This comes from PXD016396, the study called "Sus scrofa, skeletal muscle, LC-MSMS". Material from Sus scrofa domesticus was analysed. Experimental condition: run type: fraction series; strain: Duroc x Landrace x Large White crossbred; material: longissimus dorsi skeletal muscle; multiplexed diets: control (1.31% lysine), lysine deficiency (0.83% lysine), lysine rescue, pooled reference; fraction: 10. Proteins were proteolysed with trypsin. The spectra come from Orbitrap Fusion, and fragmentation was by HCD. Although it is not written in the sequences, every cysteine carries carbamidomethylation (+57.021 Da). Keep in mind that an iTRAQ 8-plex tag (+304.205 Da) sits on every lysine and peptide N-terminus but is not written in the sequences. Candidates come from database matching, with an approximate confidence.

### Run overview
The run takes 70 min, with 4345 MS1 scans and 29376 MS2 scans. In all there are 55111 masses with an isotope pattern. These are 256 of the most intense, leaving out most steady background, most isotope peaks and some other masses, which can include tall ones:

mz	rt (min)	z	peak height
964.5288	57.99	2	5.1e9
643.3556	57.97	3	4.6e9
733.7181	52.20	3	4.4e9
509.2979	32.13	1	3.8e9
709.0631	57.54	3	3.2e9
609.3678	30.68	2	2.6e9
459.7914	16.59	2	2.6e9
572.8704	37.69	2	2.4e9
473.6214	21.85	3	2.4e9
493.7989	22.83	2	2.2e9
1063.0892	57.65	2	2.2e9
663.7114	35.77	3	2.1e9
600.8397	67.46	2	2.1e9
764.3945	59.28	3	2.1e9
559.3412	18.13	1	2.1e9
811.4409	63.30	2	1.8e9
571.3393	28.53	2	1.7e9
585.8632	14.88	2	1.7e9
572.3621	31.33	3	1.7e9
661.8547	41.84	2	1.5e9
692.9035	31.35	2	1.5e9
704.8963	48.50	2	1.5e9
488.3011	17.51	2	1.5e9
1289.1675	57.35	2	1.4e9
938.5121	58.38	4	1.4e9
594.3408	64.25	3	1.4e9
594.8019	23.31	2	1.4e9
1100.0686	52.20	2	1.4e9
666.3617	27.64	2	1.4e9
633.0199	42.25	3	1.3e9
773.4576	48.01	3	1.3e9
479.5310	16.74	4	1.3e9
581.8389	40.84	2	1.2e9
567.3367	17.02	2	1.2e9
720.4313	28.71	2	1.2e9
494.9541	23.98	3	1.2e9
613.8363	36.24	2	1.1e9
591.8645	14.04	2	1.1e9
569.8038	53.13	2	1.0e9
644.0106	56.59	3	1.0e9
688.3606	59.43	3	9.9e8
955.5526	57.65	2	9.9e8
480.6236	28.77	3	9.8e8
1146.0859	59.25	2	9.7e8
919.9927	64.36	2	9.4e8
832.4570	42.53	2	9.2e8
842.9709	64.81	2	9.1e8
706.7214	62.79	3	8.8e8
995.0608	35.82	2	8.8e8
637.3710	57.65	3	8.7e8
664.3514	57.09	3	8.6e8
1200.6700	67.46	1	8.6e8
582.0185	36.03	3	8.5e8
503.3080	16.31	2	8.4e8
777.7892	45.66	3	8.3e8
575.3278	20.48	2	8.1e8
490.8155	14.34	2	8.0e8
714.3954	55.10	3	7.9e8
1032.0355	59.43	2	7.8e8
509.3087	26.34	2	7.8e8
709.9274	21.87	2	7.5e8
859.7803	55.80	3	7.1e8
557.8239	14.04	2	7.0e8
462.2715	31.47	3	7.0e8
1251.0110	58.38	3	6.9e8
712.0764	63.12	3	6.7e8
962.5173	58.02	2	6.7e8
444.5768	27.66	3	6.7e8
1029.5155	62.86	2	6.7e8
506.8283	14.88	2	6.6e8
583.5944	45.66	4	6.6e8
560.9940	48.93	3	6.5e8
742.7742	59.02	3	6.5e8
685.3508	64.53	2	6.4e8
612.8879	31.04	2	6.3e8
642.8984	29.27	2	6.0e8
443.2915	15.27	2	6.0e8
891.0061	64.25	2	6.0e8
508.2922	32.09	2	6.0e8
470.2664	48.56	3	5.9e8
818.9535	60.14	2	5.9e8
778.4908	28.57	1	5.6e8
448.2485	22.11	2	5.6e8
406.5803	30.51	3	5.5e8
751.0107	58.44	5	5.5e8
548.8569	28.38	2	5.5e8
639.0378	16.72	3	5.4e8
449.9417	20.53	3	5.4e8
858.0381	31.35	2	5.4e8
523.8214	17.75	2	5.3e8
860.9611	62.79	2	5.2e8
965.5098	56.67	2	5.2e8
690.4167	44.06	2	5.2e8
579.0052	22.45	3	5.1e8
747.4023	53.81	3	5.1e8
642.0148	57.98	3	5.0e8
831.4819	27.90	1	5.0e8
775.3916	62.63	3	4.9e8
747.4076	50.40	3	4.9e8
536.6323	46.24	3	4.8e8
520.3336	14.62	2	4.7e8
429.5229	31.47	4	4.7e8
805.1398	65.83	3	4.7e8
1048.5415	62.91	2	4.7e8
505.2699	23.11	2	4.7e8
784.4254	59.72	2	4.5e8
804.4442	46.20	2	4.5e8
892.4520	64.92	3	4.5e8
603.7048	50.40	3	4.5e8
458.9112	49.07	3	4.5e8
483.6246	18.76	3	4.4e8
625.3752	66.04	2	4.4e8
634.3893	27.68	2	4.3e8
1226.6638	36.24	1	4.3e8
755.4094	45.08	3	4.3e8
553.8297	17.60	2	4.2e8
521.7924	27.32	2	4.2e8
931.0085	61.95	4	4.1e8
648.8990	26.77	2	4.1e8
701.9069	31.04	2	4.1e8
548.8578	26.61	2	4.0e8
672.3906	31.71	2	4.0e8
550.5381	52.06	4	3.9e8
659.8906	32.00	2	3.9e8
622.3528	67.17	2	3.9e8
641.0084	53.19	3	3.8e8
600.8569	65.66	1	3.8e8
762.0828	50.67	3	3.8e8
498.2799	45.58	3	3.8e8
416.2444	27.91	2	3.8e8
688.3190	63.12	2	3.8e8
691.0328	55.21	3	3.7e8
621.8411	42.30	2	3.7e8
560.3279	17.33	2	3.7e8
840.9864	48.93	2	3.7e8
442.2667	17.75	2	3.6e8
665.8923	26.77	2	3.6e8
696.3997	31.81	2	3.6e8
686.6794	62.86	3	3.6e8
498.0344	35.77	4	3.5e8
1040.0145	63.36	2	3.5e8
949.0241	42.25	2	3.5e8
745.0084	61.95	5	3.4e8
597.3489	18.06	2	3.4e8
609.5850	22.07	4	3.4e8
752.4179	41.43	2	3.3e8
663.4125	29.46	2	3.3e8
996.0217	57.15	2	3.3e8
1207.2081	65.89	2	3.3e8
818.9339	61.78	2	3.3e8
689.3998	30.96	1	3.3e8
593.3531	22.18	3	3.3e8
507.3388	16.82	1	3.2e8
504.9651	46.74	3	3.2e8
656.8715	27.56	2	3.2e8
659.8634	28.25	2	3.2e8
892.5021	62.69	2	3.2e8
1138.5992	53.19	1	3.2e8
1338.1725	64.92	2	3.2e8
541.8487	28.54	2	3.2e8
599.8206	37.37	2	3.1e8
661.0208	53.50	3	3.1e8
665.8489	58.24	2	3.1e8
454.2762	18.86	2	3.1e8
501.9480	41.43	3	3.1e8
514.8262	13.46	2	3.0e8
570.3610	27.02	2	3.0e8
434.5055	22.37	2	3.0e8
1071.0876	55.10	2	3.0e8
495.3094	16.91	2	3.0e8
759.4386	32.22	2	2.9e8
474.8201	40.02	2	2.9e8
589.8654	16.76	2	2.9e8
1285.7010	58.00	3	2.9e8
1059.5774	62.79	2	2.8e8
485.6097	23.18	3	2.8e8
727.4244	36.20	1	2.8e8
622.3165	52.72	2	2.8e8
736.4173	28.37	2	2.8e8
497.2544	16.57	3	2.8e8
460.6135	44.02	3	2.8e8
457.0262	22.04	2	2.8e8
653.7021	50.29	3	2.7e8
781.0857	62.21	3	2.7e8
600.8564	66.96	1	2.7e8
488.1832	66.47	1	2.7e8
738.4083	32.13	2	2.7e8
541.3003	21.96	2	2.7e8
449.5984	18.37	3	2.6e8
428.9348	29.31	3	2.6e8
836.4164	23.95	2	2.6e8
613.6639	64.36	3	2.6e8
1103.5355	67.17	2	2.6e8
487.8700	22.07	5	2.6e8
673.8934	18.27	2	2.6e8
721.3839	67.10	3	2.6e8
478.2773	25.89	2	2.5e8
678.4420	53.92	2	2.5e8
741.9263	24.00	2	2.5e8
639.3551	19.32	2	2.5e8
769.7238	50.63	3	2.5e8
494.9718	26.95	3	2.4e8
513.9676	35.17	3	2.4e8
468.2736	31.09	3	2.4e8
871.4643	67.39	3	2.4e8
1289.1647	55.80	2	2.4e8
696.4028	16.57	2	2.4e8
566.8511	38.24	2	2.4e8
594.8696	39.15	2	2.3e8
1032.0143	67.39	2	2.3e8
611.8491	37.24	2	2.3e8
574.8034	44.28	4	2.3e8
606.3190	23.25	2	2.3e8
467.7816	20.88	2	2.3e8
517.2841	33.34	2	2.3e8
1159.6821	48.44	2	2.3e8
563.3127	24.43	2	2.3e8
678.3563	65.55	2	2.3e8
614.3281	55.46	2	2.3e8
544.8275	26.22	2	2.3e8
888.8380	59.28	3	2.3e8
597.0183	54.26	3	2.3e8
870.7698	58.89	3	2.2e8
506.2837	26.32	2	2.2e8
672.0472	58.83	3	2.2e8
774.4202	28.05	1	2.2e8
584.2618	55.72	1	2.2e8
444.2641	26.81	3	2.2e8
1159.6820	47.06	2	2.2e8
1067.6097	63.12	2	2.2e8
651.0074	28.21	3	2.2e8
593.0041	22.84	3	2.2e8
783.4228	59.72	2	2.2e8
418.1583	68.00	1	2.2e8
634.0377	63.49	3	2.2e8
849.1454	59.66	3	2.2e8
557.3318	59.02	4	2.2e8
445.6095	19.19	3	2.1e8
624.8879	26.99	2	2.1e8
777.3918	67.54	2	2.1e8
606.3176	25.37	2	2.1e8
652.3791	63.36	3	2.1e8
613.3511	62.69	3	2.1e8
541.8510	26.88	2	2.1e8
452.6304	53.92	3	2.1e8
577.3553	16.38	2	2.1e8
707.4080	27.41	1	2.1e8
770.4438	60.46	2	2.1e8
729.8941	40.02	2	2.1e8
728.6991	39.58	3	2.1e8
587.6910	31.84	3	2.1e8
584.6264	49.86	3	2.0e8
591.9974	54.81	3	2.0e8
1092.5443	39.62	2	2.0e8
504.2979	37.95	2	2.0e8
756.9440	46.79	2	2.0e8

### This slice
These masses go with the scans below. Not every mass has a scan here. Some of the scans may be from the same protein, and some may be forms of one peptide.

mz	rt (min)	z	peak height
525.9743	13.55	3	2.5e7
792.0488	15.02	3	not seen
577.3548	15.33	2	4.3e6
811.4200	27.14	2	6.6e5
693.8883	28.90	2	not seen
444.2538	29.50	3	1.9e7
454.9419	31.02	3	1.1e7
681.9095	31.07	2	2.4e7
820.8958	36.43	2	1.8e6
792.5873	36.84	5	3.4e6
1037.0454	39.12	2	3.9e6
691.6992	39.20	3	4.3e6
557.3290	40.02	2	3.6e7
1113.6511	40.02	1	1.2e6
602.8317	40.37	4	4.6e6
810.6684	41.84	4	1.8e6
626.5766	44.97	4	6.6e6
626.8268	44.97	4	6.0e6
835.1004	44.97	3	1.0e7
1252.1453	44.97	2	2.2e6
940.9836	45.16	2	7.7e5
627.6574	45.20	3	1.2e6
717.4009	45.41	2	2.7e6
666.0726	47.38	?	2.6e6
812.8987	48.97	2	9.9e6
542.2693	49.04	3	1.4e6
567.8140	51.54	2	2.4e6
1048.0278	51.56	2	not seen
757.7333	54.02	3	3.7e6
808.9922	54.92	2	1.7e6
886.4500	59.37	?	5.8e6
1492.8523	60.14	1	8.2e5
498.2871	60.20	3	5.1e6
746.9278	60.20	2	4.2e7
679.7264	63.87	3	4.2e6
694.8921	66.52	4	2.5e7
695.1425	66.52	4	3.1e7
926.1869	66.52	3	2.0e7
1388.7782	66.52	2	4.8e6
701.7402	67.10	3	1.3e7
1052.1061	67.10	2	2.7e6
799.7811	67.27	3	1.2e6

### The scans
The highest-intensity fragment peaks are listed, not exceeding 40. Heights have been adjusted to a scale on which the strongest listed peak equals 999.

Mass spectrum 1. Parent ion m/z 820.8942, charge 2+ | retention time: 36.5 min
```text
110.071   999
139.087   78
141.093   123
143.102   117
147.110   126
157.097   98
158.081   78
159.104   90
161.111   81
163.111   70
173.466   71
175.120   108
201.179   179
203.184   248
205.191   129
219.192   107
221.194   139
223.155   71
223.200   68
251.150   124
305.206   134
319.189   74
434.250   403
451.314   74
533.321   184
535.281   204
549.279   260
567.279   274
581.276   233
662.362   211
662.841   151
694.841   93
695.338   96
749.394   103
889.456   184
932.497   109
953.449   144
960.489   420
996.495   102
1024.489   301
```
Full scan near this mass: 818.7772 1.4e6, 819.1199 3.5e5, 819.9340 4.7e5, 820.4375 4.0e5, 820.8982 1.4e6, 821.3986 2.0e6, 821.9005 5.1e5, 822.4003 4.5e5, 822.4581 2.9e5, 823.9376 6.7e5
Identified fragments: 434.250 -> b1 +E | 533.321 -> b2 +V | 662.362 -> b3 +E | 749.394 -> b4 +S | 953.449 -> b6 +M[Oxidation]G | 1024.489 -> b7 +A | 581.276 -> b8++ +H | 694.841 -> b10++ +LN | 889.456 -> b6-CH4SO | 960.489 -> b7-CH4SO | 996.495 -> a7 | 110.071 -> imm H | 695.338 -> b10++ 13C
Rank 1: EVESM[Oxidation]GAHLNAY
Probability: 99%
From: Cytochrome b-c1 complex subunit 1, mitochondrial (UQCRC1, A0A4X1T0P2)

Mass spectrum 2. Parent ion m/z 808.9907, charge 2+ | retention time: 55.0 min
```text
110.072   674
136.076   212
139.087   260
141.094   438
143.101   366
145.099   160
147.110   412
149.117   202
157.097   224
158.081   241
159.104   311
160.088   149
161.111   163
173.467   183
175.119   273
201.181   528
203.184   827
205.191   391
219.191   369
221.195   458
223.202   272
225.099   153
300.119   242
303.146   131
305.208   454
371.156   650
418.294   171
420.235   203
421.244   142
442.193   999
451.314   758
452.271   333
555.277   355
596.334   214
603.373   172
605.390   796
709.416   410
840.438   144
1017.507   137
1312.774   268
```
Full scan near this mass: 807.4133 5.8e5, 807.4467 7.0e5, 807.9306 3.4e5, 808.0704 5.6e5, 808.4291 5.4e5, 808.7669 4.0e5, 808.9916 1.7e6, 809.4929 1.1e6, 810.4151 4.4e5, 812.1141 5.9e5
Identified fragments: 451.314 -> y1 +K | 596.334 -> b3 +FSG | 709.416 -> b4 +L
Rank 1: FSGLVSTGLK
Probability: 55%
From: Elongation factor 2 (A0A8D1M3L4), if the peptide is right

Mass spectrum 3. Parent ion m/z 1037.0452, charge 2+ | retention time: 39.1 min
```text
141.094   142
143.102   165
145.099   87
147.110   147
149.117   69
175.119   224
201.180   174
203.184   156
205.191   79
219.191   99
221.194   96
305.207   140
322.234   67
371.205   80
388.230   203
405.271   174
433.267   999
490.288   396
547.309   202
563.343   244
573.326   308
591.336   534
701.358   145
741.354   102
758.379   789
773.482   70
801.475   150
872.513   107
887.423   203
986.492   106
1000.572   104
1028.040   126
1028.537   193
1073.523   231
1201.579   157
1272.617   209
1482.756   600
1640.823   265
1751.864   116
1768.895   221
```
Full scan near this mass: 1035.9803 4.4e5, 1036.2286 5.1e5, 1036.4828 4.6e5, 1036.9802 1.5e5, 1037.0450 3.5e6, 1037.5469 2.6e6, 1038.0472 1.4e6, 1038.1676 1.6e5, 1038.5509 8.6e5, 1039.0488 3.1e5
Identified fragments: 175.119 -> y1 +R | 388.230 -> y3 +NV | 701.358 -> y6 +PSE | 758.379 -> y7 +G | 887.423 -> y8 +E | 986.492 -> y9 +V | 1073.523 -> y10 +S | 1201.579 -> y11 +Q | 1272.617 -> y12 +A | 1482.756 -> y14 +PL | 1640.823 -> y16 +GT | 433.267 -> b1 +Q | 490.288 -> b2 +G | 591.336 -> b3 +T | 801.475 -> b5 +PL | 872.513 -> b6 +A | 1000.572 -> b7 +Q | 371.205 -> y3-NH3 | 741.354 -> y7-NH3 | 573.326 -> b3-H2O | 405.271 -> a1 | 563.343 -> a3 | 773.482 -> a5 | 1028.040 -> prec-H2O++ | 1028.537 -> prec-NH3++
Rank 1: QGTPLAQSVEGPSENVR
Probability: 99%
From: Cytochrome b-c1 complex subunit 1, mitochondrial (UQCRC1, A0A4X1T0P2)

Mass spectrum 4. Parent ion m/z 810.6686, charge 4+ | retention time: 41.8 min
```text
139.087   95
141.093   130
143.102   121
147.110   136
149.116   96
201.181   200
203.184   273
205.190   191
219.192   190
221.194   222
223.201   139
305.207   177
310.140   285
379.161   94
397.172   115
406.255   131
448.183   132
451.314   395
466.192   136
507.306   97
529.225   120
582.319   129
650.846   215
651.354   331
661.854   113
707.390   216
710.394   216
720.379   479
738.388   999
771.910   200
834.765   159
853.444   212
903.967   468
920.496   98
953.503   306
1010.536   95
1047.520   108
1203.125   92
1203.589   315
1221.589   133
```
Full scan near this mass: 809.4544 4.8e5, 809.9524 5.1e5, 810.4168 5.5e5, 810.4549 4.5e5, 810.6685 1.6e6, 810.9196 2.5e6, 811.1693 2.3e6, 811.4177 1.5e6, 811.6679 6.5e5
Identified fragments: 451.314 -> y1 +K | 920.496 -> y5 | 582.319 -> y7++ +SR | 650.846 -> y8++ +H | 707.390 -> y9++ +L | 771.910 -> y10++ +E | 853.444 -> y11++ +Y | 903.967 -> y12++ +T | 953.503 -> y13++ +V | 1203.125 -> y18++ | 834.765 -> y19+++ +P | 406.255 -> b1 +T | 507.306 -> b2 +T | 651.354 -> b4 +SG | 738.388 -> b5 +S | 1047.520 -> b8 +PPD | 1221.589 -> b10 +SS | 720.379 -> b5-H2O | 1203.589 -> b10-H2O | 710.394 -> a5 | 310.140 -> internal-PPD | 397.172 -> internal-SPPD
Rank 1: TTSGSPPDSSLVTYELHSRPEQDK
Probability: 99%
From: Dynactin subunit 2 (DCTN2, A0A5G2QD80)

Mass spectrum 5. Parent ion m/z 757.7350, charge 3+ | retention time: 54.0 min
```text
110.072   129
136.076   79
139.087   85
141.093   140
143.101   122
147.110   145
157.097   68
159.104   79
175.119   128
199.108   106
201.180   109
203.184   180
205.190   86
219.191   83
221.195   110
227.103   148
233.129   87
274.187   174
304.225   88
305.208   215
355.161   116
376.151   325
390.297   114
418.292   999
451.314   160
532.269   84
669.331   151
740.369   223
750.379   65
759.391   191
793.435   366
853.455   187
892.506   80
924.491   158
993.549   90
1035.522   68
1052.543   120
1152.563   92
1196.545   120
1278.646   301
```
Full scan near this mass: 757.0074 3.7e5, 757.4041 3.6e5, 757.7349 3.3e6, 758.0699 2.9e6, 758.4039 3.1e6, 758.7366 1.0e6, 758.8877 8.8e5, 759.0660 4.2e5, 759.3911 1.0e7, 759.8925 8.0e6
Identified fragments: 175.119 -> y1 +R | 274.187 -> y2 +V | 532.269 -> y4 +EE | 669.331 -> y5 +H | 740.369 -> y6 +A | 853.455 -> y7 +L | 924.491 -> y8 +A | 1052.543 -> y9 +Q | 1278.646 -> y11 +PE | 418.292 -> b1 +L | 793.435 -> b4 +PYD | 892.506 -> b5 +V | 993.549 -> b6 +T | 1035.522 -> y9-NH3 | 390.297 -> a1 | 199.108 -> internal-TP | 227.103 -> internal-PE | 355.161 -> internal-PEQ | 376.151 -> internal-PYD | 110.072 -> imm H | 136.076 -> imm Y
Rank 1: LPYDVTPEQALAHEEVR
Probability: 99%
From: Ras GTPase-activating-like protein IQGAP1 (ZNF774, A0A8D1QUC7)

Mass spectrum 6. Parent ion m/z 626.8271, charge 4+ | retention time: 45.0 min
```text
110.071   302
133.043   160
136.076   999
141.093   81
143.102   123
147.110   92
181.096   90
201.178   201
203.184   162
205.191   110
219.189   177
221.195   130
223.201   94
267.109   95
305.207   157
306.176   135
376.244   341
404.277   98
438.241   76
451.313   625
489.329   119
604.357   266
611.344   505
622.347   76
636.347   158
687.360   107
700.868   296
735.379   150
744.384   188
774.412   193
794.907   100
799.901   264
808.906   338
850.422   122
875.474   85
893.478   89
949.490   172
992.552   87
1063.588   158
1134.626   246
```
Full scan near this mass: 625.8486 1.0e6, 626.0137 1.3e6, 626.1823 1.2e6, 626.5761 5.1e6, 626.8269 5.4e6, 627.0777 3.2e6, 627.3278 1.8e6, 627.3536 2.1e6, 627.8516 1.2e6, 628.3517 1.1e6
Identified fragments: 451.313 -> y1 +K | 611.344 -> y2 +C | 306.176 -> y2++ | 774.412 -> y3 +Y | 376.244 -> b1 +A | 489.329 -> b2 +L | 604.357 -> b3 +D | 893.478 -> b6 +STT | 992.552 -> b7 +V | 1063.588 -> b8 +A | 1134.626 -> b9 +A | 636.347 -> b10++ +H | 700.868 -> b11++ +E | 744.384 -> b12++ +S | 808.906 -> b13++ +E | 875.474 -> b6-H2O | 735.379 -> b12-H2O++ | 799.901 -> b13-H2O++ | 267.109 -> internal-HE | 110.071 -> imm H | 133.043 -> imm C(cam) | 136.076 -> imm Y
Rank 1: ALDSTTVAAHESEIYCK via the M+1 peak
Probability: 99%
From: Cysteine and glycine rich protein 3 (CSRP3, F6Q6A7)

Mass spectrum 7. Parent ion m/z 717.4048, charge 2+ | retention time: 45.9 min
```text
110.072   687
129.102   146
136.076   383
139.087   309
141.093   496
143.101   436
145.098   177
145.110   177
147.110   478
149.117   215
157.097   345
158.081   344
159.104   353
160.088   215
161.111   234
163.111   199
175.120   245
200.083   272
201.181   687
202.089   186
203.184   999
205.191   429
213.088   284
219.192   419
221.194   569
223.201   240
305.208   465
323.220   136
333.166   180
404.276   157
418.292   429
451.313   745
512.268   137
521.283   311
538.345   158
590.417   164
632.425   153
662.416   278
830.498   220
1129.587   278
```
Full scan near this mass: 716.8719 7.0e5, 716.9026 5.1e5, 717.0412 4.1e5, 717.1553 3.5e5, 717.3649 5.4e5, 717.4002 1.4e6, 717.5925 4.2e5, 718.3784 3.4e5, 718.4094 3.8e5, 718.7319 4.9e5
Identified fragments: 451.313 -> y1 +K | 538.345 -> y2 +S | 521.283 -> b2 +TD
Rank 1: TDLFDSK
Probability: 20%
Not ruled out: LESQVGGQRR, probability 5%
The fragments do not clearly separate these candidates.
From: Tripeptidyl-peptidase 2 (A0A480Z4Y2), if the peptide is right

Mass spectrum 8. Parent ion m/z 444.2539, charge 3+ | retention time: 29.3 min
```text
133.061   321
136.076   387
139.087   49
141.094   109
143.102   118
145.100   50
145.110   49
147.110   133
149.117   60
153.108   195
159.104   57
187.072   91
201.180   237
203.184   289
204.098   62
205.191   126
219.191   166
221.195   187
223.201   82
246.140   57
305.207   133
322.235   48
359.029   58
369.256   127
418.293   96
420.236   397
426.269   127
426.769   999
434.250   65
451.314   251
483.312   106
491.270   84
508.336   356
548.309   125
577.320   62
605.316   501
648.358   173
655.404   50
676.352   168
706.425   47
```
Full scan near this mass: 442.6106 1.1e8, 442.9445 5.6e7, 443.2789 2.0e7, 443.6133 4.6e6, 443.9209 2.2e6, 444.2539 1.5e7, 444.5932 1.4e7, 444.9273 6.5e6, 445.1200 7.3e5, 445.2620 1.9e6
Identified fragments: 451.314 -> y1 +K | 508.336 -> y2 +G | 655.404 -> y3 +F | 420.236 -> b1 +D | 491.270 -> b2 +A | 605.316 -> b4 +GG | 676.352 -> b5 +A | 577.320 -> a4 | 648.358 -> a5
Rank 1: DAGGAFGK
Probability: 99%
From: ATPase inhibitor, mitochondrial (ATP5IF1, Q29307)

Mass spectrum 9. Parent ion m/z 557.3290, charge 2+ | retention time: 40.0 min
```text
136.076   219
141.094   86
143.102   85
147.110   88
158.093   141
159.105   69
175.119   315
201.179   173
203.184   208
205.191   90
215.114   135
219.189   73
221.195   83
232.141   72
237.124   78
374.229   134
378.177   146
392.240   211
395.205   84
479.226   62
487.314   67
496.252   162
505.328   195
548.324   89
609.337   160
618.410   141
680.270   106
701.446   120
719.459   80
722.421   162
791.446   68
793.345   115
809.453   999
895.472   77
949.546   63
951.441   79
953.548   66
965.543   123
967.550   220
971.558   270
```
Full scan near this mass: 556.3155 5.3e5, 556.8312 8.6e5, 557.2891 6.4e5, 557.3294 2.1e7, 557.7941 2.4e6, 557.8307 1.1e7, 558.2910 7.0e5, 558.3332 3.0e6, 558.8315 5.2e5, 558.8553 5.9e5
Identified fragments: 175.119 -> y1 +R | 232.141 -> y2 +G | 395.205 -> y3 +Y | 496.252 -> y4 +T | 609.337 -> y5 +L | 722.421 -> y6 +L | 505.328 -> b2 +SL | 618.410 -> b3 +L | 719.459 -> b4 +T | 158.093 -> y1-NH3 | 215.114 -> y2-NH3 | 378.177 -> y3-NH3 | 479.226 -> y4-NH3 | 487.314 -> b2-H2O | 701.446 -> b4-H2O | 548.324 -> prec-H2O++ | 136.076 -> imm Y
Rank 1: SLLTYGR
Probability: 99%
From: Cytochrome b-c1 complex subunit 1, mitochondrial (UQCRC1, A0A4X1T0P2)

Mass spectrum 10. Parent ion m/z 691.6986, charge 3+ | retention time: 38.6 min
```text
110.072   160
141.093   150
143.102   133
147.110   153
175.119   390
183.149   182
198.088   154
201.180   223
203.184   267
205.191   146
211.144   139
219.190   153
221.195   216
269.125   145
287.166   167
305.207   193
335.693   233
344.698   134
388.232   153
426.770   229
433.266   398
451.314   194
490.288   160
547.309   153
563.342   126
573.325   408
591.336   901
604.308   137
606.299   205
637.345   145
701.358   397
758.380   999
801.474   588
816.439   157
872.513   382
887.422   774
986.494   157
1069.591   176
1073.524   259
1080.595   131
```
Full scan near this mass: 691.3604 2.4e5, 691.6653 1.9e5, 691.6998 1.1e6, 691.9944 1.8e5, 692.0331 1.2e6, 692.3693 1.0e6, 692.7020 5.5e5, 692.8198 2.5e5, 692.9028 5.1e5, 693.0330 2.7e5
The same neutral mass as scan 3, at another charge. The peaks in common include that scan's b6, y1, y3, y6, y7, y8, y9 and y10.
Identified fragments: 175.119 -> y1 +R | 388.232 -> y3 +NV | 604.308 -> y5 +SE | 701.358 -> y6 +P | 758.380 -> y7 +G | 887.422 -> y8 +E | 986.494 -> y9 +V | 1073.524 -> y10 +S | 433.266 -> b1 +Q | 490.288 -> b2 +G | 591.336 -> b3 +T | 801.474 -> b5 +PL | 872.513 -> b6 +A | 573.325 -> b3-H2O | 1069.591 -> b8-H2O | 563.342 -> a3 | 183.149 -> internal-PL-CO | 211.144 -> internal-PL
Rank 1: QGTPLAQSVEGPSENVR
Probability: 99%
From: Cytochrome b-c1 complex subunit 1, mitochondrial (UQCRC1, A0A4X1T0P2)

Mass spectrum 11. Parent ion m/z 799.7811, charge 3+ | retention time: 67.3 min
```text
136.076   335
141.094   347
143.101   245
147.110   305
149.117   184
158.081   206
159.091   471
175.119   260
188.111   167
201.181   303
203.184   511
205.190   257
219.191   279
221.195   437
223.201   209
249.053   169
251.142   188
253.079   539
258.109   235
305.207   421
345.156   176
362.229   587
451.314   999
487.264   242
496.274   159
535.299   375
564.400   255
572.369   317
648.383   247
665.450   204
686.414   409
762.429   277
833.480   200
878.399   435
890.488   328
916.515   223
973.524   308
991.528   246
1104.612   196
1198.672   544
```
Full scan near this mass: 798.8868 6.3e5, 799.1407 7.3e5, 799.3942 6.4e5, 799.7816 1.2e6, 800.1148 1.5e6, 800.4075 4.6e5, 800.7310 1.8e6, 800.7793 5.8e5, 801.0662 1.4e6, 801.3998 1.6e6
Identified fragments: 451.314 -> y1 +K | 564.400 -> y2 +L | 665.450 -> y3 +T | 535.299 -> b2 +TE | 648.383 -> b3 +L | 762.429 -> b4 +N | 890.488 -> b5 +Q | 991.528 -> b6 +T | 1104.612 -> b7 +I | 973.524 -> b6-H2O
Rank 1: TELNQTIQELEETLK
Probability: 99%
From: Homer protein homolog 1 (HOMER1, A0A8D1RL89)

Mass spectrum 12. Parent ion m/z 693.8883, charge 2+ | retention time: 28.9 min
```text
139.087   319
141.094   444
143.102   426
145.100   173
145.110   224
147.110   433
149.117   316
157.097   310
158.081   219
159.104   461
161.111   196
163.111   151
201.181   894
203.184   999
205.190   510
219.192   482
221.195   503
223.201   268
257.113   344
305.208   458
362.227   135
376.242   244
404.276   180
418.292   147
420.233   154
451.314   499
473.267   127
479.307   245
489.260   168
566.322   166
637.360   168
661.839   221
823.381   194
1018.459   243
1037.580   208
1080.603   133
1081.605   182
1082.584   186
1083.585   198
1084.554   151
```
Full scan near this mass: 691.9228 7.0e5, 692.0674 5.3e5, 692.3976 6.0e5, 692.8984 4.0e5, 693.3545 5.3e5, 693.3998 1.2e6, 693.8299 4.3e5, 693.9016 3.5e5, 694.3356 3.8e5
Identified fragments: none made
Rank 1: unknown

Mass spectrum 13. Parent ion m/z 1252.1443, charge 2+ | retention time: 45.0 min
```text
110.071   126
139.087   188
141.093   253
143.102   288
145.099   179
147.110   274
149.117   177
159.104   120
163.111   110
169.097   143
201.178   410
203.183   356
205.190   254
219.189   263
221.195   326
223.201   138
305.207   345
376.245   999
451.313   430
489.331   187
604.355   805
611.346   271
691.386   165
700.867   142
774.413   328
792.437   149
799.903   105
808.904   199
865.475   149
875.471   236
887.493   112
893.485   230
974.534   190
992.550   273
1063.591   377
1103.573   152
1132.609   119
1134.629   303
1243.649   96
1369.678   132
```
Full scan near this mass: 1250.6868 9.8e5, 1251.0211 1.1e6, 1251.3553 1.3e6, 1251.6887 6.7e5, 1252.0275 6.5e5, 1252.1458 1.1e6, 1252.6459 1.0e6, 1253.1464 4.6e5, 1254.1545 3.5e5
Identified fragments: 451.313 -> y1 +K | 611.346 -> y2 +C | 774.413 -> y3 +Y | 887.493 -> y4 +I | 1103.573 -> y6 +SE | 1369.678 -> y8 +HE | 376.245 -> b1 +A | 489.331 -> b2 +L | 604.355 -> b3 +D | 691.386 -> b4 +S | 792.437 -> b5 +T | 893.485 -> b6 +T | 992.550 -> b7 +V | 1063.591 -> b8 +A | 1134.629 -> b9 +A | 700.867 -> b11++ +HE | 808.904 -> b13++ +SE | 875.471 -> b6-H2O | 974.534 -> b7-H2O | 799.903 -> b13-H2O++ | 1243.649 -> prec-NH3++ | 110.071 -> imm H
Rank 1: ALDSTTVAAHESEIYCK
Probability: 99%
From: Cysteine and glycine rich protein 3 (CSRP3, F6Q6A7)

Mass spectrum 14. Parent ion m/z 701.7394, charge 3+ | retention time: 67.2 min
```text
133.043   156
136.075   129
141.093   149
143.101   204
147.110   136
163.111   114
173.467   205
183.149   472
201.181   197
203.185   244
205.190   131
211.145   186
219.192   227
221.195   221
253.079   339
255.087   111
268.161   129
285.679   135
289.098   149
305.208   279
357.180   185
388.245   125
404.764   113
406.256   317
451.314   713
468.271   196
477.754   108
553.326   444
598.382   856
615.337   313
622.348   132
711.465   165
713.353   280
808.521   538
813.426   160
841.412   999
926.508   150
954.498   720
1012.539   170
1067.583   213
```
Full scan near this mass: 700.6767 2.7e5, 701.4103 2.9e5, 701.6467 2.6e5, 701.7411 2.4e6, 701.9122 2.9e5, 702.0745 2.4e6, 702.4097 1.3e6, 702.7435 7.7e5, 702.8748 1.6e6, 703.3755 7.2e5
Identified fragments: 451.314 -> y1 +K | 598.382 -> y2 +F | 711.465 -> y3 +I | 808.521 -> y4 +P | 404.764 -> y4++ | 406.256 -> b1 +T | 553.326 -> b2 +F | 713.353 -> b3 +C | 841.412 -> b4 +Q | 954.498 -> b5 +L | 1067.583 -> b6 +I | 183.149 -> internal-PI-CO | 211.145 -> internal-PI | 133.043 -> imm C(cam) | 305.208 -> intact tag
Rank 1: TFCQLILDPIFK
Probability: 99%
From: Elongation factor 2 (A0A8D1M3L4)

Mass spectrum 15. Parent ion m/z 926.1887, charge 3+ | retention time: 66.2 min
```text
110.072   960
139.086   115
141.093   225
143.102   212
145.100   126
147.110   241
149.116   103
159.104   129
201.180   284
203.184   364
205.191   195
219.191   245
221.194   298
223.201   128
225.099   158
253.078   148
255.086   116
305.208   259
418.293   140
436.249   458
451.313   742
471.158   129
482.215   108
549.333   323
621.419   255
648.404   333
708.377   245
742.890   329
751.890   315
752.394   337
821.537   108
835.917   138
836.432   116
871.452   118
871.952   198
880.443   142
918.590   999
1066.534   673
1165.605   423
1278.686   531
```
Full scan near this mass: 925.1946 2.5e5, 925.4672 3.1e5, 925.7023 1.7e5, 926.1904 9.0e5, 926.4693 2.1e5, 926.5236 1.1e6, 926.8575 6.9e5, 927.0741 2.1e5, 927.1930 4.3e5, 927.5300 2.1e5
Identified fragments: 451.313 -> y1 +K | 621.419 -> y3 +GL | 821.537 -> y5 +SL | 918.590 -> y6 +P | 436.249 -> b1 +M | 549.333 -> b2 +L | 648.404 -> b3 +V | 1066.534 -> b7 | 1165.605 -> b8 +V | 1278.686 -> b9 +L | 708.377 -> b10++ +H | 751.890 -> b11++ +S | 880.443 -> b13++ +WA | 742.890 -> b11-H2O++ | 835.917 -> b12-H2O++ | 871.452 -> b13-H2O++ | 225.099 -> internal-HS | 482.215 -> internal-HSWA | 110.072 -> imm H | 752.394 -> b11++ 13C | 871.952 -> b13-H2O++ 13C
Rank 1: MLVSSEDVLHSWAVPSLGLK
Probability: 99%
From: Cytochrome c oxidase subunit 2 (MT-CO2, P50667)

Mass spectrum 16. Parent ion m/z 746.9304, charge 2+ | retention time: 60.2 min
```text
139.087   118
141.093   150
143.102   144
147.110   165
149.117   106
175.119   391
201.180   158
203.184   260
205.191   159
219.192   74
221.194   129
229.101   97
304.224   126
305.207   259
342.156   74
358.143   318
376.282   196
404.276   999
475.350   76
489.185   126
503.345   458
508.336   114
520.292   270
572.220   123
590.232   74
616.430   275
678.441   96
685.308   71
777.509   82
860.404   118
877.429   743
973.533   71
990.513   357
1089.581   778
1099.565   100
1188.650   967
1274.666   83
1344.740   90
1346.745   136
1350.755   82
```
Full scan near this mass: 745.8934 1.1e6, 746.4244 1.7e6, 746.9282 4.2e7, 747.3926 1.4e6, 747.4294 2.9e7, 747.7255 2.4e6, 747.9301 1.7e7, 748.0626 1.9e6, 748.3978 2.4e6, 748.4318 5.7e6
Identified fragments: 175.119 -> y1 +R | 520.292 -> y4 +MTI | 877.429 -> y7 +PME | 990.513 -> y8 +L | 1089.581 -> y9 +V | 503.345 -> b2 +VV | 616.430 -> b3 +L | 860.404 -> y7-NH3 | 376.282 -> a1 | 475.350 -> a2 | 229.101 -> internal-PM | 358.143 -> internal-PME | 489.185 -> internal-PMEM | 590.232 -> internal-PMEMT
Rank 1: VVLPMEMTIR
Probability: 99%
From: Cytochrome c oxidase subunit 2 (MT-CO2, P50667)

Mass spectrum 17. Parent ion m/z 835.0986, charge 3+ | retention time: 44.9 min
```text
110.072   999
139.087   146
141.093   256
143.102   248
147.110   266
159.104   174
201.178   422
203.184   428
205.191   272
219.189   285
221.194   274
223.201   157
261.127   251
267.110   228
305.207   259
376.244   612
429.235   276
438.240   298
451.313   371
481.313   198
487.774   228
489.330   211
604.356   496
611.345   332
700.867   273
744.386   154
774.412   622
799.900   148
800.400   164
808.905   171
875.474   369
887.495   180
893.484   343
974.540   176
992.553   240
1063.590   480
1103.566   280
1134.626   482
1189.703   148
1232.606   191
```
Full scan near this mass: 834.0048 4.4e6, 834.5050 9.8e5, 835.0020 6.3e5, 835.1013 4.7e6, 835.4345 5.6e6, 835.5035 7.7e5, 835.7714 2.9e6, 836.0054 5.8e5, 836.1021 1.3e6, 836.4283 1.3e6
Same neutral mass as scan 13, in a different charge state and at about the same time. The peaks in common include that scan's b9, b11++, b13++, y1, y2, y3, y4 and y6.
Identified fragments: 451.313 -> y1 +K | 611.345 -> y2 +C | 774.412 -> y3 +Y | 887.495 -> y4 +I | 1103.566 -> y6 +SE | 1232.606 -> y7 +E | 376.244 -> b1 +A | 489.330 -> b2 +L | 604.356 -> b3 +D | 893.484 -> b6 +STT | 992.553 -> b7 +V | 1063.590 -> b8 +A | 1134.626 -> b9 +A | 700.867 -> b11++ +HE | 744.386 -> b12++ +S | 808.905 -> b13++ +E | 875.474 -> b6-H2O | 974.540 -> b7-H2O | 799.900 -> b13-H2O++ | 267.110 -> internal-HE | 110.072 -> imm H | 800.400 -> b13-H2O++ 13C
Rank 1: ALDSTTVAAHESEIYCK
Probability: 99%
From: Cysteine and glycine rich protein 3 (CSRP3, F6Q6A7)

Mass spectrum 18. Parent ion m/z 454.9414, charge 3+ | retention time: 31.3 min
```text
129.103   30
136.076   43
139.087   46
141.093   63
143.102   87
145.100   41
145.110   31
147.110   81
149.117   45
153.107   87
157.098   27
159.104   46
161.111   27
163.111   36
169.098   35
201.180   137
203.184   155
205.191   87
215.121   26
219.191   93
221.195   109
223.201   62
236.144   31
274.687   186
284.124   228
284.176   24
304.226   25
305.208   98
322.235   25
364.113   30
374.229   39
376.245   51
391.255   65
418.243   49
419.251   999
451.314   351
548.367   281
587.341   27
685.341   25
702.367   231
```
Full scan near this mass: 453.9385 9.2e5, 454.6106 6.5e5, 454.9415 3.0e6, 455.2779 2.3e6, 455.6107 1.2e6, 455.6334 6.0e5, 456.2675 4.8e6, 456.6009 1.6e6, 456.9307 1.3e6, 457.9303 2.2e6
Identified fragments: 451.314 -> y1 +K | 548.367 -> y2 +P | 274.687 -> y2++ | 419.251 -> b1 +N | 587.341 -> b3 +PA | 702.367 -> b4 +D | 685.341 -> b4-NH3 | 391.255 -> a1 | 169.098 -> internal-PA | 284.124 -> internal-PAD | 305.208 -> intact tag
Rank 1: NPADLPK
Probability: 98%
From: Elongation factor 2 (A0A8D1M3L4)

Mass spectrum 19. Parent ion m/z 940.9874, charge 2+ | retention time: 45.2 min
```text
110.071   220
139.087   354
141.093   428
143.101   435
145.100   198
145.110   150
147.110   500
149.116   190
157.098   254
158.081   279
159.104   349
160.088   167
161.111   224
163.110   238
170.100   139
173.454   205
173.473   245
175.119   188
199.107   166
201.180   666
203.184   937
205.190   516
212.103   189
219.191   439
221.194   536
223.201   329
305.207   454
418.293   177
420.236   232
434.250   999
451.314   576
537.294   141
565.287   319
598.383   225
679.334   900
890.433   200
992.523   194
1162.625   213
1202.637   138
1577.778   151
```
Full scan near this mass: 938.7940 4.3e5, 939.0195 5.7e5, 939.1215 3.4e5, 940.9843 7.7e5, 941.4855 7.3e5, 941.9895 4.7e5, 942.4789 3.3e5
Identified fragments: 451.314 -> y1 +K | 598.383 -> y2 +F | 1202.637 -> y7 | 434.250 -> b1 +E | 565.287 -> b2 +M | 679.334 -> b3 +N | 890.433 -> b5 +PN | 537.294 -> a2
Rank 1: EMNPNYTEFK
Probability: 99%
From: Glycogen synthase kinase-3 beta (GSK3B, A0A0B8S076)

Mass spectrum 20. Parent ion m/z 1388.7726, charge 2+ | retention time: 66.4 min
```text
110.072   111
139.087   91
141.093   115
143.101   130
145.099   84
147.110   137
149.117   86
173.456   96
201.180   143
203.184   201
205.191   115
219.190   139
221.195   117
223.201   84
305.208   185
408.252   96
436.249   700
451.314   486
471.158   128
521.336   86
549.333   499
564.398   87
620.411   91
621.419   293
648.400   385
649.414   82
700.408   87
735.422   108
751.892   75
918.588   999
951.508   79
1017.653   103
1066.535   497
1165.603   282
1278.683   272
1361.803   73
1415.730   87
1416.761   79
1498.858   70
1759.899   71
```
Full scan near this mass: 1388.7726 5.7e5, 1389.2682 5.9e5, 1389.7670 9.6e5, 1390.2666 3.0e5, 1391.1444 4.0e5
Same neutral mass as scan 15, at another charge and at about the same time. Recurring here: that scan's b3, b7, b8, b9, b11++, y1, y3 and y6.
Identified fragments: 451.314 -> y1 +K | 564.398 -> y2 +L | 621.419 -> y3 +G | 918.588 -> y6 +PSL | 1017.653 -> y7 +V | 1361.803 -> y10 +SWA | 1498.858 -> y11 +H | 436.249 -> b1 +M | 549.333 -> b2 +L | 648.400 -> b3 +V | 735.422 -> b4 +S | 951.508 -> b6 +SE | 1066.535 -> b7 +D | 1165.603 -> b8 +V | 1278.683 -> b9 +L | 1415.730 -> b10 +H | 751.892 -> b11++ +S | 1759.899 -> b13 +WA | 408.252 -> a1 | 521.336 -> a2 | 620.411 -> a3 | 110.072 -> imm H | 305.208 -> intact tag
Rank 1: MLVSSEDVLHSWAVPSLGLK
Probability: 99%
From: Cytochrome c oxidase subunit 2 (MT-CO2, P50667)

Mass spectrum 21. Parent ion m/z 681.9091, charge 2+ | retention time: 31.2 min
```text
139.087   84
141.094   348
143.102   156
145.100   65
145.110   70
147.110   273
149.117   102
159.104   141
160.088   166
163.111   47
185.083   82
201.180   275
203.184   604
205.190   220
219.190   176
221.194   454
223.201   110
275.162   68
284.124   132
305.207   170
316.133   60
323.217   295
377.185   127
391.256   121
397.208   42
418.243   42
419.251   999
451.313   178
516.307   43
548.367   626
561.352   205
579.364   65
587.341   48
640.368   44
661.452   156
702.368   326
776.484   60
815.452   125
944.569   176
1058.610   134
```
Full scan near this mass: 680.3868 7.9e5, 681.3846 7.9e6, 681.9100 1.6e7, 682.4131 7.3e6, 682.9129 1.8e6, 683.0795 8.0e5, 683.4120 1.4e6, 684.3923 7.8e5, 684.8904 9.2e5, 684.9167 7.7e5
Same neutral mass as scan 18, at another charge and at about the same time. Shared peaks include that scan's b1, b3, b4, y1 and y2.
Identified fragments: 451.313 -> y1 +K | 548.367 -> y2 +P | 661.452 -> y3 +L | 776.484 -> y4 +D | 944.569 -> y6 +PA | 419.251 -> b1 +N | 516.307 -> b2 +P | 587.341 -> b3 +A | 702.368 -> b4 +D | 815.452 -> b5 +L | 391.256 -> a1 | 284.124 -> internal-PAD | 397.208 -> internal-PADL
Rank 1: NPADLPK
Probability: 99%
From: Elongation factor 2 (A0A8D1M3L4)

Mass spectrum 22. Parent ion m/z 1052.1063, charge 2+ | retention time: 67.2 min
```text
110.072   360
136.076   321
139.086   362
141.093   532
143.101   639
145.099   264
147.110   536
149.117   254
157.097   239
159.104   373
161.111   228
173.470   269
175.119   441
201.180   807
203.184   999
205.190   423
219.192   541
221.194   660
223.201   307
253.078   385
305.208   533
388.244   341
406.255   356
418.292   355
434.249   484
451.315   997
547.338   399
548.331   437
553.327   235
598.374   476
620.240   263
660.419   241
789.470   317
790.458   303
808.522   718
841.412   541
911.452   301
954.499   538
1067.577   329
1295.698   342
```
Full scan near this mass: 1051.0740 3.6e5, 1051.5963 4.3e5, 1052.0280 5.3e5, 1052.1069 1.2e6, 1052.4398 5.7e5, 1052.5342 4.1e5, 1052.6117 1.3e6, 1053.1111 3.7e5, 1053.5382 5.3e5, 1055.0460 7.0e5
Same neutral mass as scan 14, at another charge and at about the same time. Recurring here: scan 14's b1, b2, b4, b5, b6, y1, y2 and y4.
Identified fragments: 451.315 -> y1 +K | 598.374 -> y2 +F | 808.522 -> y4 +PI | 406.255 -> b1 +T | 553.327 -> b2 +F | 841.412 -> b4 +CQ | 954.499 -> b5 +L | 1067.577 -> b6 +I | 1295.698 -> b8 +LD
Rank 1: TFCQLILDPIFK
Probability: 99%
From: Elongation factor 2 (A0A8D1M3L4)

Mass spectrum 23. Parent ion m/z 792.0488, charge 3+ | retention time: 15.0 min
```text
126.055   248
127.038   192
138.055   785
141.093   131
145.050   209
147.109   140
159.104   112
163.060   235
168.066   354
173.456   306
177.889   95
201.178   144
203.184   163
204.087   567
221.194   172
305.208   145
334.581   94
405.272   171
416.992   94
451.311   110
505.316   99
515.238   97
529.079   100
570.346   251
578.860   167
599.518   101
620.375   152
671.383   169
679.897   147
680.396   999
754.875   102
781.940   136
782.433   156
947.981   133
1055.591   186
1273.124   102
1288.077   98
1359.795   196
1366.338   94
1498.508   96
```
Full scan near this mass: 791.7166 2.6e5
Identified fragments: none made
Rank 1: unidentified

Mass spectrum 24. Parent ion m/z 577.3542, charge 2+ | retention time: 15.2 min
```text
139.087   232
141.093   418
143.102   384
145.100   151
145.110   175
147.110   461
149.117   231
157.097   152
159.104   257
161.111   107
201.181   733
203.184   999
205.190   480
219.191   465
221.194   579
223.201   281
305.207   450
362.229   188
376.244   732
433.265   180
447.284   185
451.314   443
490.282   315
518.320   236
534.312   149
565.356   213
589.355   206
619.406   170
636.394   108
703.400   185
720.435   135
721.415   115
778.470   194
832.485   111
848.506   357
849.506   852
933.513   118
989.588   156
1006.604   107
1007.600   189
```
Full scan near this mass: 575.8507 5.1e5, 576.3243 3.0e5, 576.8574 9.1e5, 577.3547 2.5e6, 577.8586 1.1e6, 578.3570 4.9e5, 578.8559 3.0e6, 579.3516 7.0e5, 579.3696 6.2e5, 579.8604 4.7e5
Identified fragments: 451.314 -> y1 +K | 565.356 -> y3 +GG | 636.394 -> y4 +A | 778.470 -> y6 +AA | 376.244 -> b1 +A | 447.284 -> b2 +A | 518.320 -> b3 +A | 589.355 -> b4 +A | 703.400 -> b6 +GG
Rank 1: AAAAGGK
Probability: 99%
From: H1.10 linker histone (H1-10, A0A4X1TWR8)

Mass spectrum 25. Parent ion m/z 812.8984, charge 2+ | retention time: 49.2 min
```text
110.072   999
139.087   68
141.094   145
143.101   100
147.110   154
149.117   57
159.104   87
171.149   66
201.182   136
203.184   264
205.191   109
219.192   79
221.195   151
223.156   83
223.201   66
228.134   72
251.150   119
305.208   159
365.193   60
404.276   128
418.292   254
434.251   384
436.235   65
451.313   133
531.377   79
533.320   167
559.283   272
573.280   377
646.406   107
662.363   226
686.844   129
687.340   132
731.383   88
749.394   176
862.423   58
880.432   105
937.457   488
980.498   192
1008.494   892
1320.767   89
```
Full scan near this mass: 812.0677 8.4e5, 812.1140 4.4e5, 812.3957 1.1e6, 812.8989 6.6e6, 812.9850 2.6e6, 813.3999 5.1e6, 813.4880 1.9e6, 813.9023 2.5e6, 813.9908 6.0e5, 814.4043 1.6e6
Compared with scan 1, the neutral mass is about 15.99 Da lighter. Shared peaks include that scan's b1, b2, b3 and b4. Shifted by that mass, divided by the ion's charge: that scan's b6 to 937.457, b7 to 1008.494, b8++ to 573.280, b10++ to 686.844.
Identified fragments: 434.251 -> b1 +E | 533.320 -> b2 +V | 662.363 -> b3 +E | 749.394 -> b4 +S | 880.432 -> b5 +M | 937.457 -> b6 +G | 1008.494 -> b7 +A | 573.280 -> b8++ +H | 686.844 -> b10++ +LN | 731.383 -> b4-H2O | 862.423 -> b5-H2O | 980.498 -> a7 | 223.156 -> internal-HL-CO | 228.134 -> internal-LN | 251.150 -> internal-HL | 365.193 -> internal-HLN | 110.072 -> imm H | 687.340 -> b10++ 13C
Rank 1: EVESMGAHLNAY
Probability: 99%
From: Cytochrome b-c1 complex subunit 1, mitochondrial (UQCRC1, A0A4X1T0P2)

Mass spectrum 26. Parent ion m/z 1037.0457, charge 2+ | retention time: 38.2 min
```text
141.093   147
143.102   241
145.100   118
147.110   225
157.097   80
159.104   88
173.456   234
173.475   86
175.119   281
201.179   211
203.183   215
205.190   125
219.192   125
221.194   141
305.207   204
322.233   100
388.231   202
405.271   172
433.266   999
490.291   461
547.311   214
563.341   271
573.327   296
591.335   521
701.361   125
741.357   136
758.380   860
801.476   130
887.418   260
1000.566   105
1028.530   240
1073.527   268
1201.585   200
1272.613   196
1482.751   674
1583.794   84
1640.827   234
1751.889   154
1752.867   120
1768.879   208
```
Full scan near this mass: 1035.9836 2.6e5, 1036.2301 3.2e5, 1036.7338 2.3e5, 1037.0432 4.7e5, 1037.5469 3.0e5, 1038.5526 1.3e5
The same precursor as scan 3. Shared peaks include scan 3's y6, y7, y8, y10, y11, y12, y14 and y16.
Identified fragments: 175.119 -> y1 +R | 388.231 -> y3 +NV | 701.361 -> y6 +PSE | 758.380 -> y7 +G | 887.418 -> y8 +E | 1073.527 -> y10 +SV | 1201.585 -> y11 +Q | 1272.613 -> y12 +A | 1482.751 -> y14 +PL | 1583.794 -> y15 +T | 1640.827 -> y16 +G | 433.266 -> b1 +Q | 490.291 -> b2 +G | 591.335 -> b3 +T | 801.476 -> b5 +PL | 1000.566 -> b7 +AQ | 741.357 -> y7-NH3 | 573.327 -> b3-H2O | 405.271 -> a1 | 563.341 -> a3 | 1028.530 -> prec-NH3++
Rank 1: QGTPLAQSVEGPSENVR
Probability: 99%
From: Cytochrome b-c1 complex subunit 1, mitochondrial (UQCRC1, A0A4X1T0P2)

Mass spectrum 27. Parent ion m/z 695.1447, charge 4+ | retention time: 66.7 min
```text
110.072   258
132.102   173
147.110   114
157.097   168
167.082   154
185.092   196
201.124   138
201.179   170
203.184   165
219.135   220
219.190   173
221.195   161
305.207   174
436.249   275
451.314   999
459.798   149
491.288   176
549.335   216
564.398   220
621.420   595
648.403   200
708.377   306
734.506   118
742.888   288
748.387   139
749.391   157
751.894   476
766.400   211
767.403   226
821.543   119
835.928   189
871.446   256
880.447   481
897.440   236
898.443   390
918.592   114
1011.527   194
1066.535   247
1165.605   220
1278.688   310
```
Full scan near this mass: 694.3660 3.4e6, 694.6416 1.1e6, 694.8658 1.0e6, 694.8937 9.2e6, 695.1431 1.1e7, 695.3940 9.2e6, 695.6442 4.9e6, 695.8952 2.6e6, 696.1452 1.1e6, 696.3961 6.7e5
Identified fragments: 451.314 -> y1 +K | 564.398 -> y2 +L | 621.420 -> y3 +G | 734.506 -> y4 +L | 821.543 -> y5 +S | 918.592 -> y6 +P | 459.798 -> y6++ | 436.249 -> b1 +M | 549.335 -> b2 +L | 648.403 -> b3 +V | 1066.535 -> b7 | 1165.605 -> b8 +V | 1278.688 -> b9 +L | 708.377 -> b10++ +H | 751.894 -> b11++ +S | 880.447 -> b13++ +WA | 742.888 -> b11-H2O++ | 835.928 -> b12-H2O++ | 871.446 -> b13-H2O++ | 157.097 -> internal-PS-CO | 167.082 -> internal-PS-H2O | 185.092 -> internal-PS | 201.124 -> internal-SL | 110.072 -> imm H
Rank 1: MLVSSEDVLHSWAVPSLGLK via the M+1 peak
Probability: 99%
From: Cytochrome c oxidase subunit 2 (MT-CO2, P50667)

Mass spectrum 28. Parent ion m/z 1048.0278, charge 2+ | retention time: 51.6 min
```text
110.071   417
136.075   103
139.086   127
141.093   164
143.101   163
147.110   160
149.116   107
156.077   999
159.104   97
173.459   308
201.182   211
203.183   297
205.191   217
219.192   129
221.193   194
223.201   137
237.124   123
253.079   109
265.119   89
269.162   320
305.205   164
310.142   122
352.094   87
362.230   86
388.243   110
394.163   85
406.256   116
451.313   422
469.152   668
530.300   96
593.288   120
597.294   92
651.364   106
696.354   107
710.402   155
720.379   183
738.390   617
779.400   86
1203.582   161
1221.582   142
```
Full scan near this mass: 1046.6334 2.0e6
Compared with scan 4, the neutral mass is about 1144.60 Da lighter. Shared peaks include that scan's b1, b4, b5 and b10.
Identified fragments: 156.077 -> y1 +H | 269.162 -> y2 +L | 406.256 -> b1 +T | 651.364 -> b4 +TSG | 738.390 -> b5 +S | 1221.582 -> b10 | 720.379 -> b5-H2O | 1203.582 -> b10-H2O | 710.402 -> a5 | 310.142 -> internal-PPD | 394.163 -> internal-TYE | 110.071 -> imm H | 136.075 -> imm Y
Rank 1: TTSGSPPDSSLVTYELH
Probability: 85%
From: Dynactin subunit 2 (DCTN2, A0A5G2QD80)

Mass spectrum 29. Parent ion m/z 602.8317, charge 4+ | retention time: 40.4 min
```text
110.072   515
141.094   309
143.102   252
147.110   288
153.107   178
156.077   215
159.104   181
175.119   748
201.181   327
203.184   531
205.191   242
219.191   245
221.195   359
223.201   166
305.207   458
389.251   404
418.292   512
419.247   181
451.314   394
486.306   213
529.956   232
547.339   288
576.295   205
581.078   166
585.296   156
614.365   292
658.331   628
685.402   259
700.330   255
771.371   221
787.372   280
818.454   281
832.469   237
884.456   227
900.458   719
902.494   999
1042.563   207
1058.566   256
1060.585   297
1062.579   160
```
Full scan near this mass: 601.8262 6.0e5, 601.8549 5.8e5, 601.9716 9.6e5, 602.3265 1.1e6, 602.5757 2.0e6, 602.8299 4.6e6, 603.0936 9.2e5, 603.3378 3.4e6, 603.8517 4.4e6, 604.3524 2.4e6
Identified fragments: 175.119 -> y1 +R | 576.295 -> y10++ | 902.494 -> b6
Rank 1: GGQQQVQLLYTEPGATRTR via the M+1 peak
Probability: 40%
From: Collagen alpha-1(XVIII) chain (COL18A1, A0A286ZIL9), if the peptide is right

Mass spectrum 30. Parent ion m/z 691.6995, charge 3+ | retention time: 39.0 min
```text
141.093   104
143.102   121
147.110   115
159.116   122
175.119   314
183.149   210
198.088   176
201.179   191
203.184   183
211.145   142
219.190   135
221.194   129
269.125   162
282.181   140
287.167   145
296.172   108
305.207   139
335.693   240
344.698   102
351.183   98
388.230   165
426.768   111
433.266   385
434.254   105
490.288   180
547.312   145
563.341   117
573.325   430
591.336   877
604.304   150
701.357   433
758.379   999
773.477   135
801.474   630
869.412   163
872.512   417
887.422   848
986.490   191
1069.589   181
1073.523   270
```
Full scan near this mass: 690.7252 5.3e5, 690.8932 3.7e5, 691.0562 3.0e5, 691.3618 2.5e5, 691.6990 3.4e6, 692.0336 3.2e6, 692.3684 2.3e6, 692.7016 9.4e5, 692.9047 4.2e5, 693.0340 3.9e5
Same neutral mass as scan 26, at another charge. Shared peaks include that scan's b3, b5, y1, y3, y6, y7, y8 and y10.
Identified fragments: 175.119 -> y1 +R | 388.230 -> y3 +NV | 604.304 -> y5 +SE | 701.357 -> y6 +P | 351.183 -> y6++ | 758.379 -> y7 +G | 887.422 -> y8 +E | 986.490 -> y9 +V | 1073.523 -> y10 +S | 433.266 -> b1 +Q | 490.288 -> b2 +G | 591.336 -> b3 +T | 801.474 -> b5 +PL | 872.512 -> b6 +A | 869.412 -> y8-H2O | 573.325 -> b3-H2O | 1069.589 -> b8-H2O | 563.341 -> a3 | 773.477 -> a5 | 183.149 -> internal-PL-CO | 211.145 -> internal-PL | 282.181 -> internal-PLA
Rank 1: QGTPLAQSVEGPSENVR
Probability: 99%
From: Cytochrome b-c1 complex subunit 1, mitochondrial (UQCRC1, A0A4X1T0P2)

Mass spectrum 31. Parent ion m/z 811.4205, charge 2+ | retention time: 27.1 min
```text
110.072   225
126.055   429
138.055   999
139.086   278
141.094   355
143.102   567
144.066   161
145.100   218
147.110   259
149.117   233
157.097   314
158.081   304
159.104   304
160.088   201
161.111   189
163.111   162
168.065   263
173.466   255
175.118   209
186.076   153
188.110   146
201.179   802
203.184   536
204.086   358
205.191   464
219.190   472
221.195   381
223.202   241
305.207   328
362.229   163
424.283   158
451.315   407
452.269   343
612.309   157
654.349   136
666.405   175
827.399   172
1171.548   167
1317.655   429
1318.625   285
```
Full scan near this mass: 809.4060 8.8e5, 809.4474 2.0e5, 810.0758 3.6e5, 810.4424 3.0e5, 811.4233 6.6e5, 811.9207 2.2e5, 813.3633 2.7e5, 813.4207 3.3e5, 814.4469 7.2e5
Identified fragments: 451.315 -> y1 +K | 666.405 -> y3 +SQ | 612.309 -> b2 +FC | 827.399 -> b4 +TN | 424.283 -> a1
Rank 1: FCTNESQK
Probability: 90%
From: Phospholysine phosphohistidine inorganic pyrophosphate phosphatase (A0A4X1VB67)

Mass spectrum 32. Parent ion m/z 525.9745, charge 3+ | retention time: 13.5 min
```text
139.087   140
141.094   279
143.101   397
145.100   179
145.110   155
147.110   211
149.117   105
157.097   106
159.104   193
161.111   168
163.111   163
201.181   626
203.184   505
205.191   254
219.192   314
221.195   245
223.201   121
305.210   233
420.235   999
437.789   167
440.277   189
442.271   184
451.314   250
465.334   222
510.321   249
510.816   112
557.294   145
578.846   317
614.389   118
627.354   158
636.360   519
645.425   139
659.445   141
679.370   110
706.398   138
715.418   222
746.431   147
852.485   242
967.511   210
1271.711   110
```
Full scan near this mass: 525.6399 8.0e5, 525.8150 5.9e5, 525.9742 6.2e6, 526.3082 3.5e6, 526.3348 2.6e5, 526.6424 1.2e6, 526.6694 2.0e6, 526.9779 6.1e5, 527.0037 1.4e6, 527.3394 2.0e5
Identified fragments: none made
Rank 1: not identified

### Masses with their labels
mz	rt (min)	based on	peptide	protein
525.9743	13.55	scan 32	unknown	-
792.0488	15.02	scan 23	unknown	-
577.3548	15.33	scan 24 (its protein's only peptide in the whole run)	AAAAGGK	H1-10 (rests on one peptide)
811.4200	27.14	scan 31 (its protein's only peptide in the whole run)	FCTNESQK	Phospholysine phosphohistidine inorganic pyrophosphate phosphatase (A0A4X1VB67) (rests on one peptide)
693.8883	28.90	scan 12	unknown	-
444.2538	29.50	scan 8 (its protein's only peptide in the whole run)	DAGGAFGK	ATP5IF1 (rests on one peptide)
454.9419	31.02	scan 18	NPADLPK	Elongation factor 2 (A0A8D1M3L4)
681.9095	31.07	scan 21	NPADLPK	Elongation factor 2 (A0A8D1M3L4)
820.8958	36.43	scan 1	EVESM[Oxidation]GAHLNAY	UQCRC1
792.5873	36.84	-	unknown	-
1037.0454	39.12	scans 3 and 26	QGTPLAQSVEGPSENVR	UQCRC1
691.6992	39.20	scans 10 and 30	QGTPLAQSVEGPSENVR	UQCRC1
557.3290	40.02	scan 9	SLLTYGR	UQCRC1
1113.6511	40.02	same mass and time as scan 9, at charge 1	SLLTYGR	UQCRC1
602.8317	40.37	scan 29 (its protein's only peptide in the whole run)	GGQQQVQLLYTEPGATRTR via the M+1 peak (only a guess)	COL18A1, if the peptide is right (rests on one peptide)
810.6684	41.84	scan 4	TTSGSPPDSSLVTYELHSRPEQDK	DCTN2
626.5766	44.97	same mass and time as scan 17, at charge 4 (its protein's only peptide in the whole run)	ALDSTTVAAHESEIYCK	CSRP3 (rests on one peptide)
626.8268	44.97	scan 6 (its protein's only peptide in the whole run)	ALDSTTVAAHESEIYCK via the M+1 peak	CSRP3 (rests on one peptide)
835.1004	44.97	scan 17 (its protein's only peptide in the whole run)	ALDSTTVAAHESEIYCK	CSRP3 (rests on one peptide)
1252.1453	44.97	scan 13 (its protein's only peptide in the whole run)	ALDSTTVAAHESEIYCK	CSRP3 (rests on one peptide)
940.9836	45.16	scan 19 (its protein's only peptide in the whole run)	EMNPNYTEFK	GSK3B (rests on one peptide)
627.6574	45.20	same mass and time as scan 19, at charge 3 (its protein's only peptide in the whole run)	EMNPNYTEFK	GSK3B (rests on one peptide)
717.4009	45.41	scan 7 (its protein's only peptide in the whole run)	TDLFDSK (only a guess)	Tripeptidyl-peptidase 2 (A0A480Z4Y2), if the peptide is right (rests on one peptide)
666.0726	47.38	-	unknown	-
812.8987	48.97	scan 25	EVESMGAHLNAY	UQCRC1
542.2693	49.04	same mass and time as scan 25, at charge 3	EVESMGAHLNAY	UQCRC1
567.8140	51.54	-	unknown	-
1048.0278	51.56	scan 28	TTSGSPPDSSLVTYELH	DCTN2
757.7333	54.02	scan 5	LPYDVTPEQALAHEEVR	ZNF774
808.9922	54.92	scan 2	FSGLVSTGLK (uncertain)	Elongation factor 2 (A0A8D1M3L4), if the peptide is right
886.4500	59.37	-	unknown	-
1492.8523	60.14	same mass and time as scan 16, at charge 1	VVLPMEMTIR	MT-CO2
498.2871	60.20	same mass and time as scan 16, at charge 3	VVLPMEMTIR	MT-CO2
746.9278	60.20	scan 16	VVLPMEMTIR	MT-CO2
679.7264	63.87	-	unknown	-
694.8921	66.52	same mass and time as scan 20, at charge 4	MLVSSEDVLHSWAVPSLGLK	MT-CO2
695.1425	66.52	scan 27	MLVSSEDVLHSWAVPSLGLK via the M+1 peak	MT-CO2
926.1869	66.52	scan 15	MLVSSEDVLHSWAVPSLGLK	MT-CO2
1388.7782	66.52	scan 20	MLVSSEDVLHSWAVPSLGLK	MT-CO2
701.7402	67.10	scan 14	TFCQLILDPIFK	Elongation factor 2 (A0A8D1M3L4)
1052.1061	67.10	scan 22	TFCQLILDPIFK	Elongation factor 2 (A0A8D1M3L4)
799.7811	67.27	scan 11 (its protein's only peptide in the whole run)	TELNQTIQELEETLK	HOMER1 (rests on one peptide)

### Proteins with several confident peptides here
- Scans 1, 3, 9, 10, 25, 26 and 30: 3 peptides of Cytochrome b-c1 complex subunit 1, mitochondrial (UQCRC1, A0A4X1T0P2). These scans cover residues 120-131, 201-217 and 470-476 of its 534 residues.
- Scans 4 and 28: 2 peptides of Dynactin subunit 2 (DCTN2, A0A5G2QD80). These scans cover residues 198-221 of its 405 residues.
- Scans 14, 18, 21 and 22: 2 peptides of Elongation factor 2 (A0A8D1M3L4). These scans cover residues 315-326 and 540-546 of its 885 residues. Scan 2 may belong here too.
- Scans 15, 16, 20 and 27: 2 peptides of Cytochrome c oxidase subunit 2 (MT-CO2, P50667). These scans cover residues 142-171 of its 228 residues.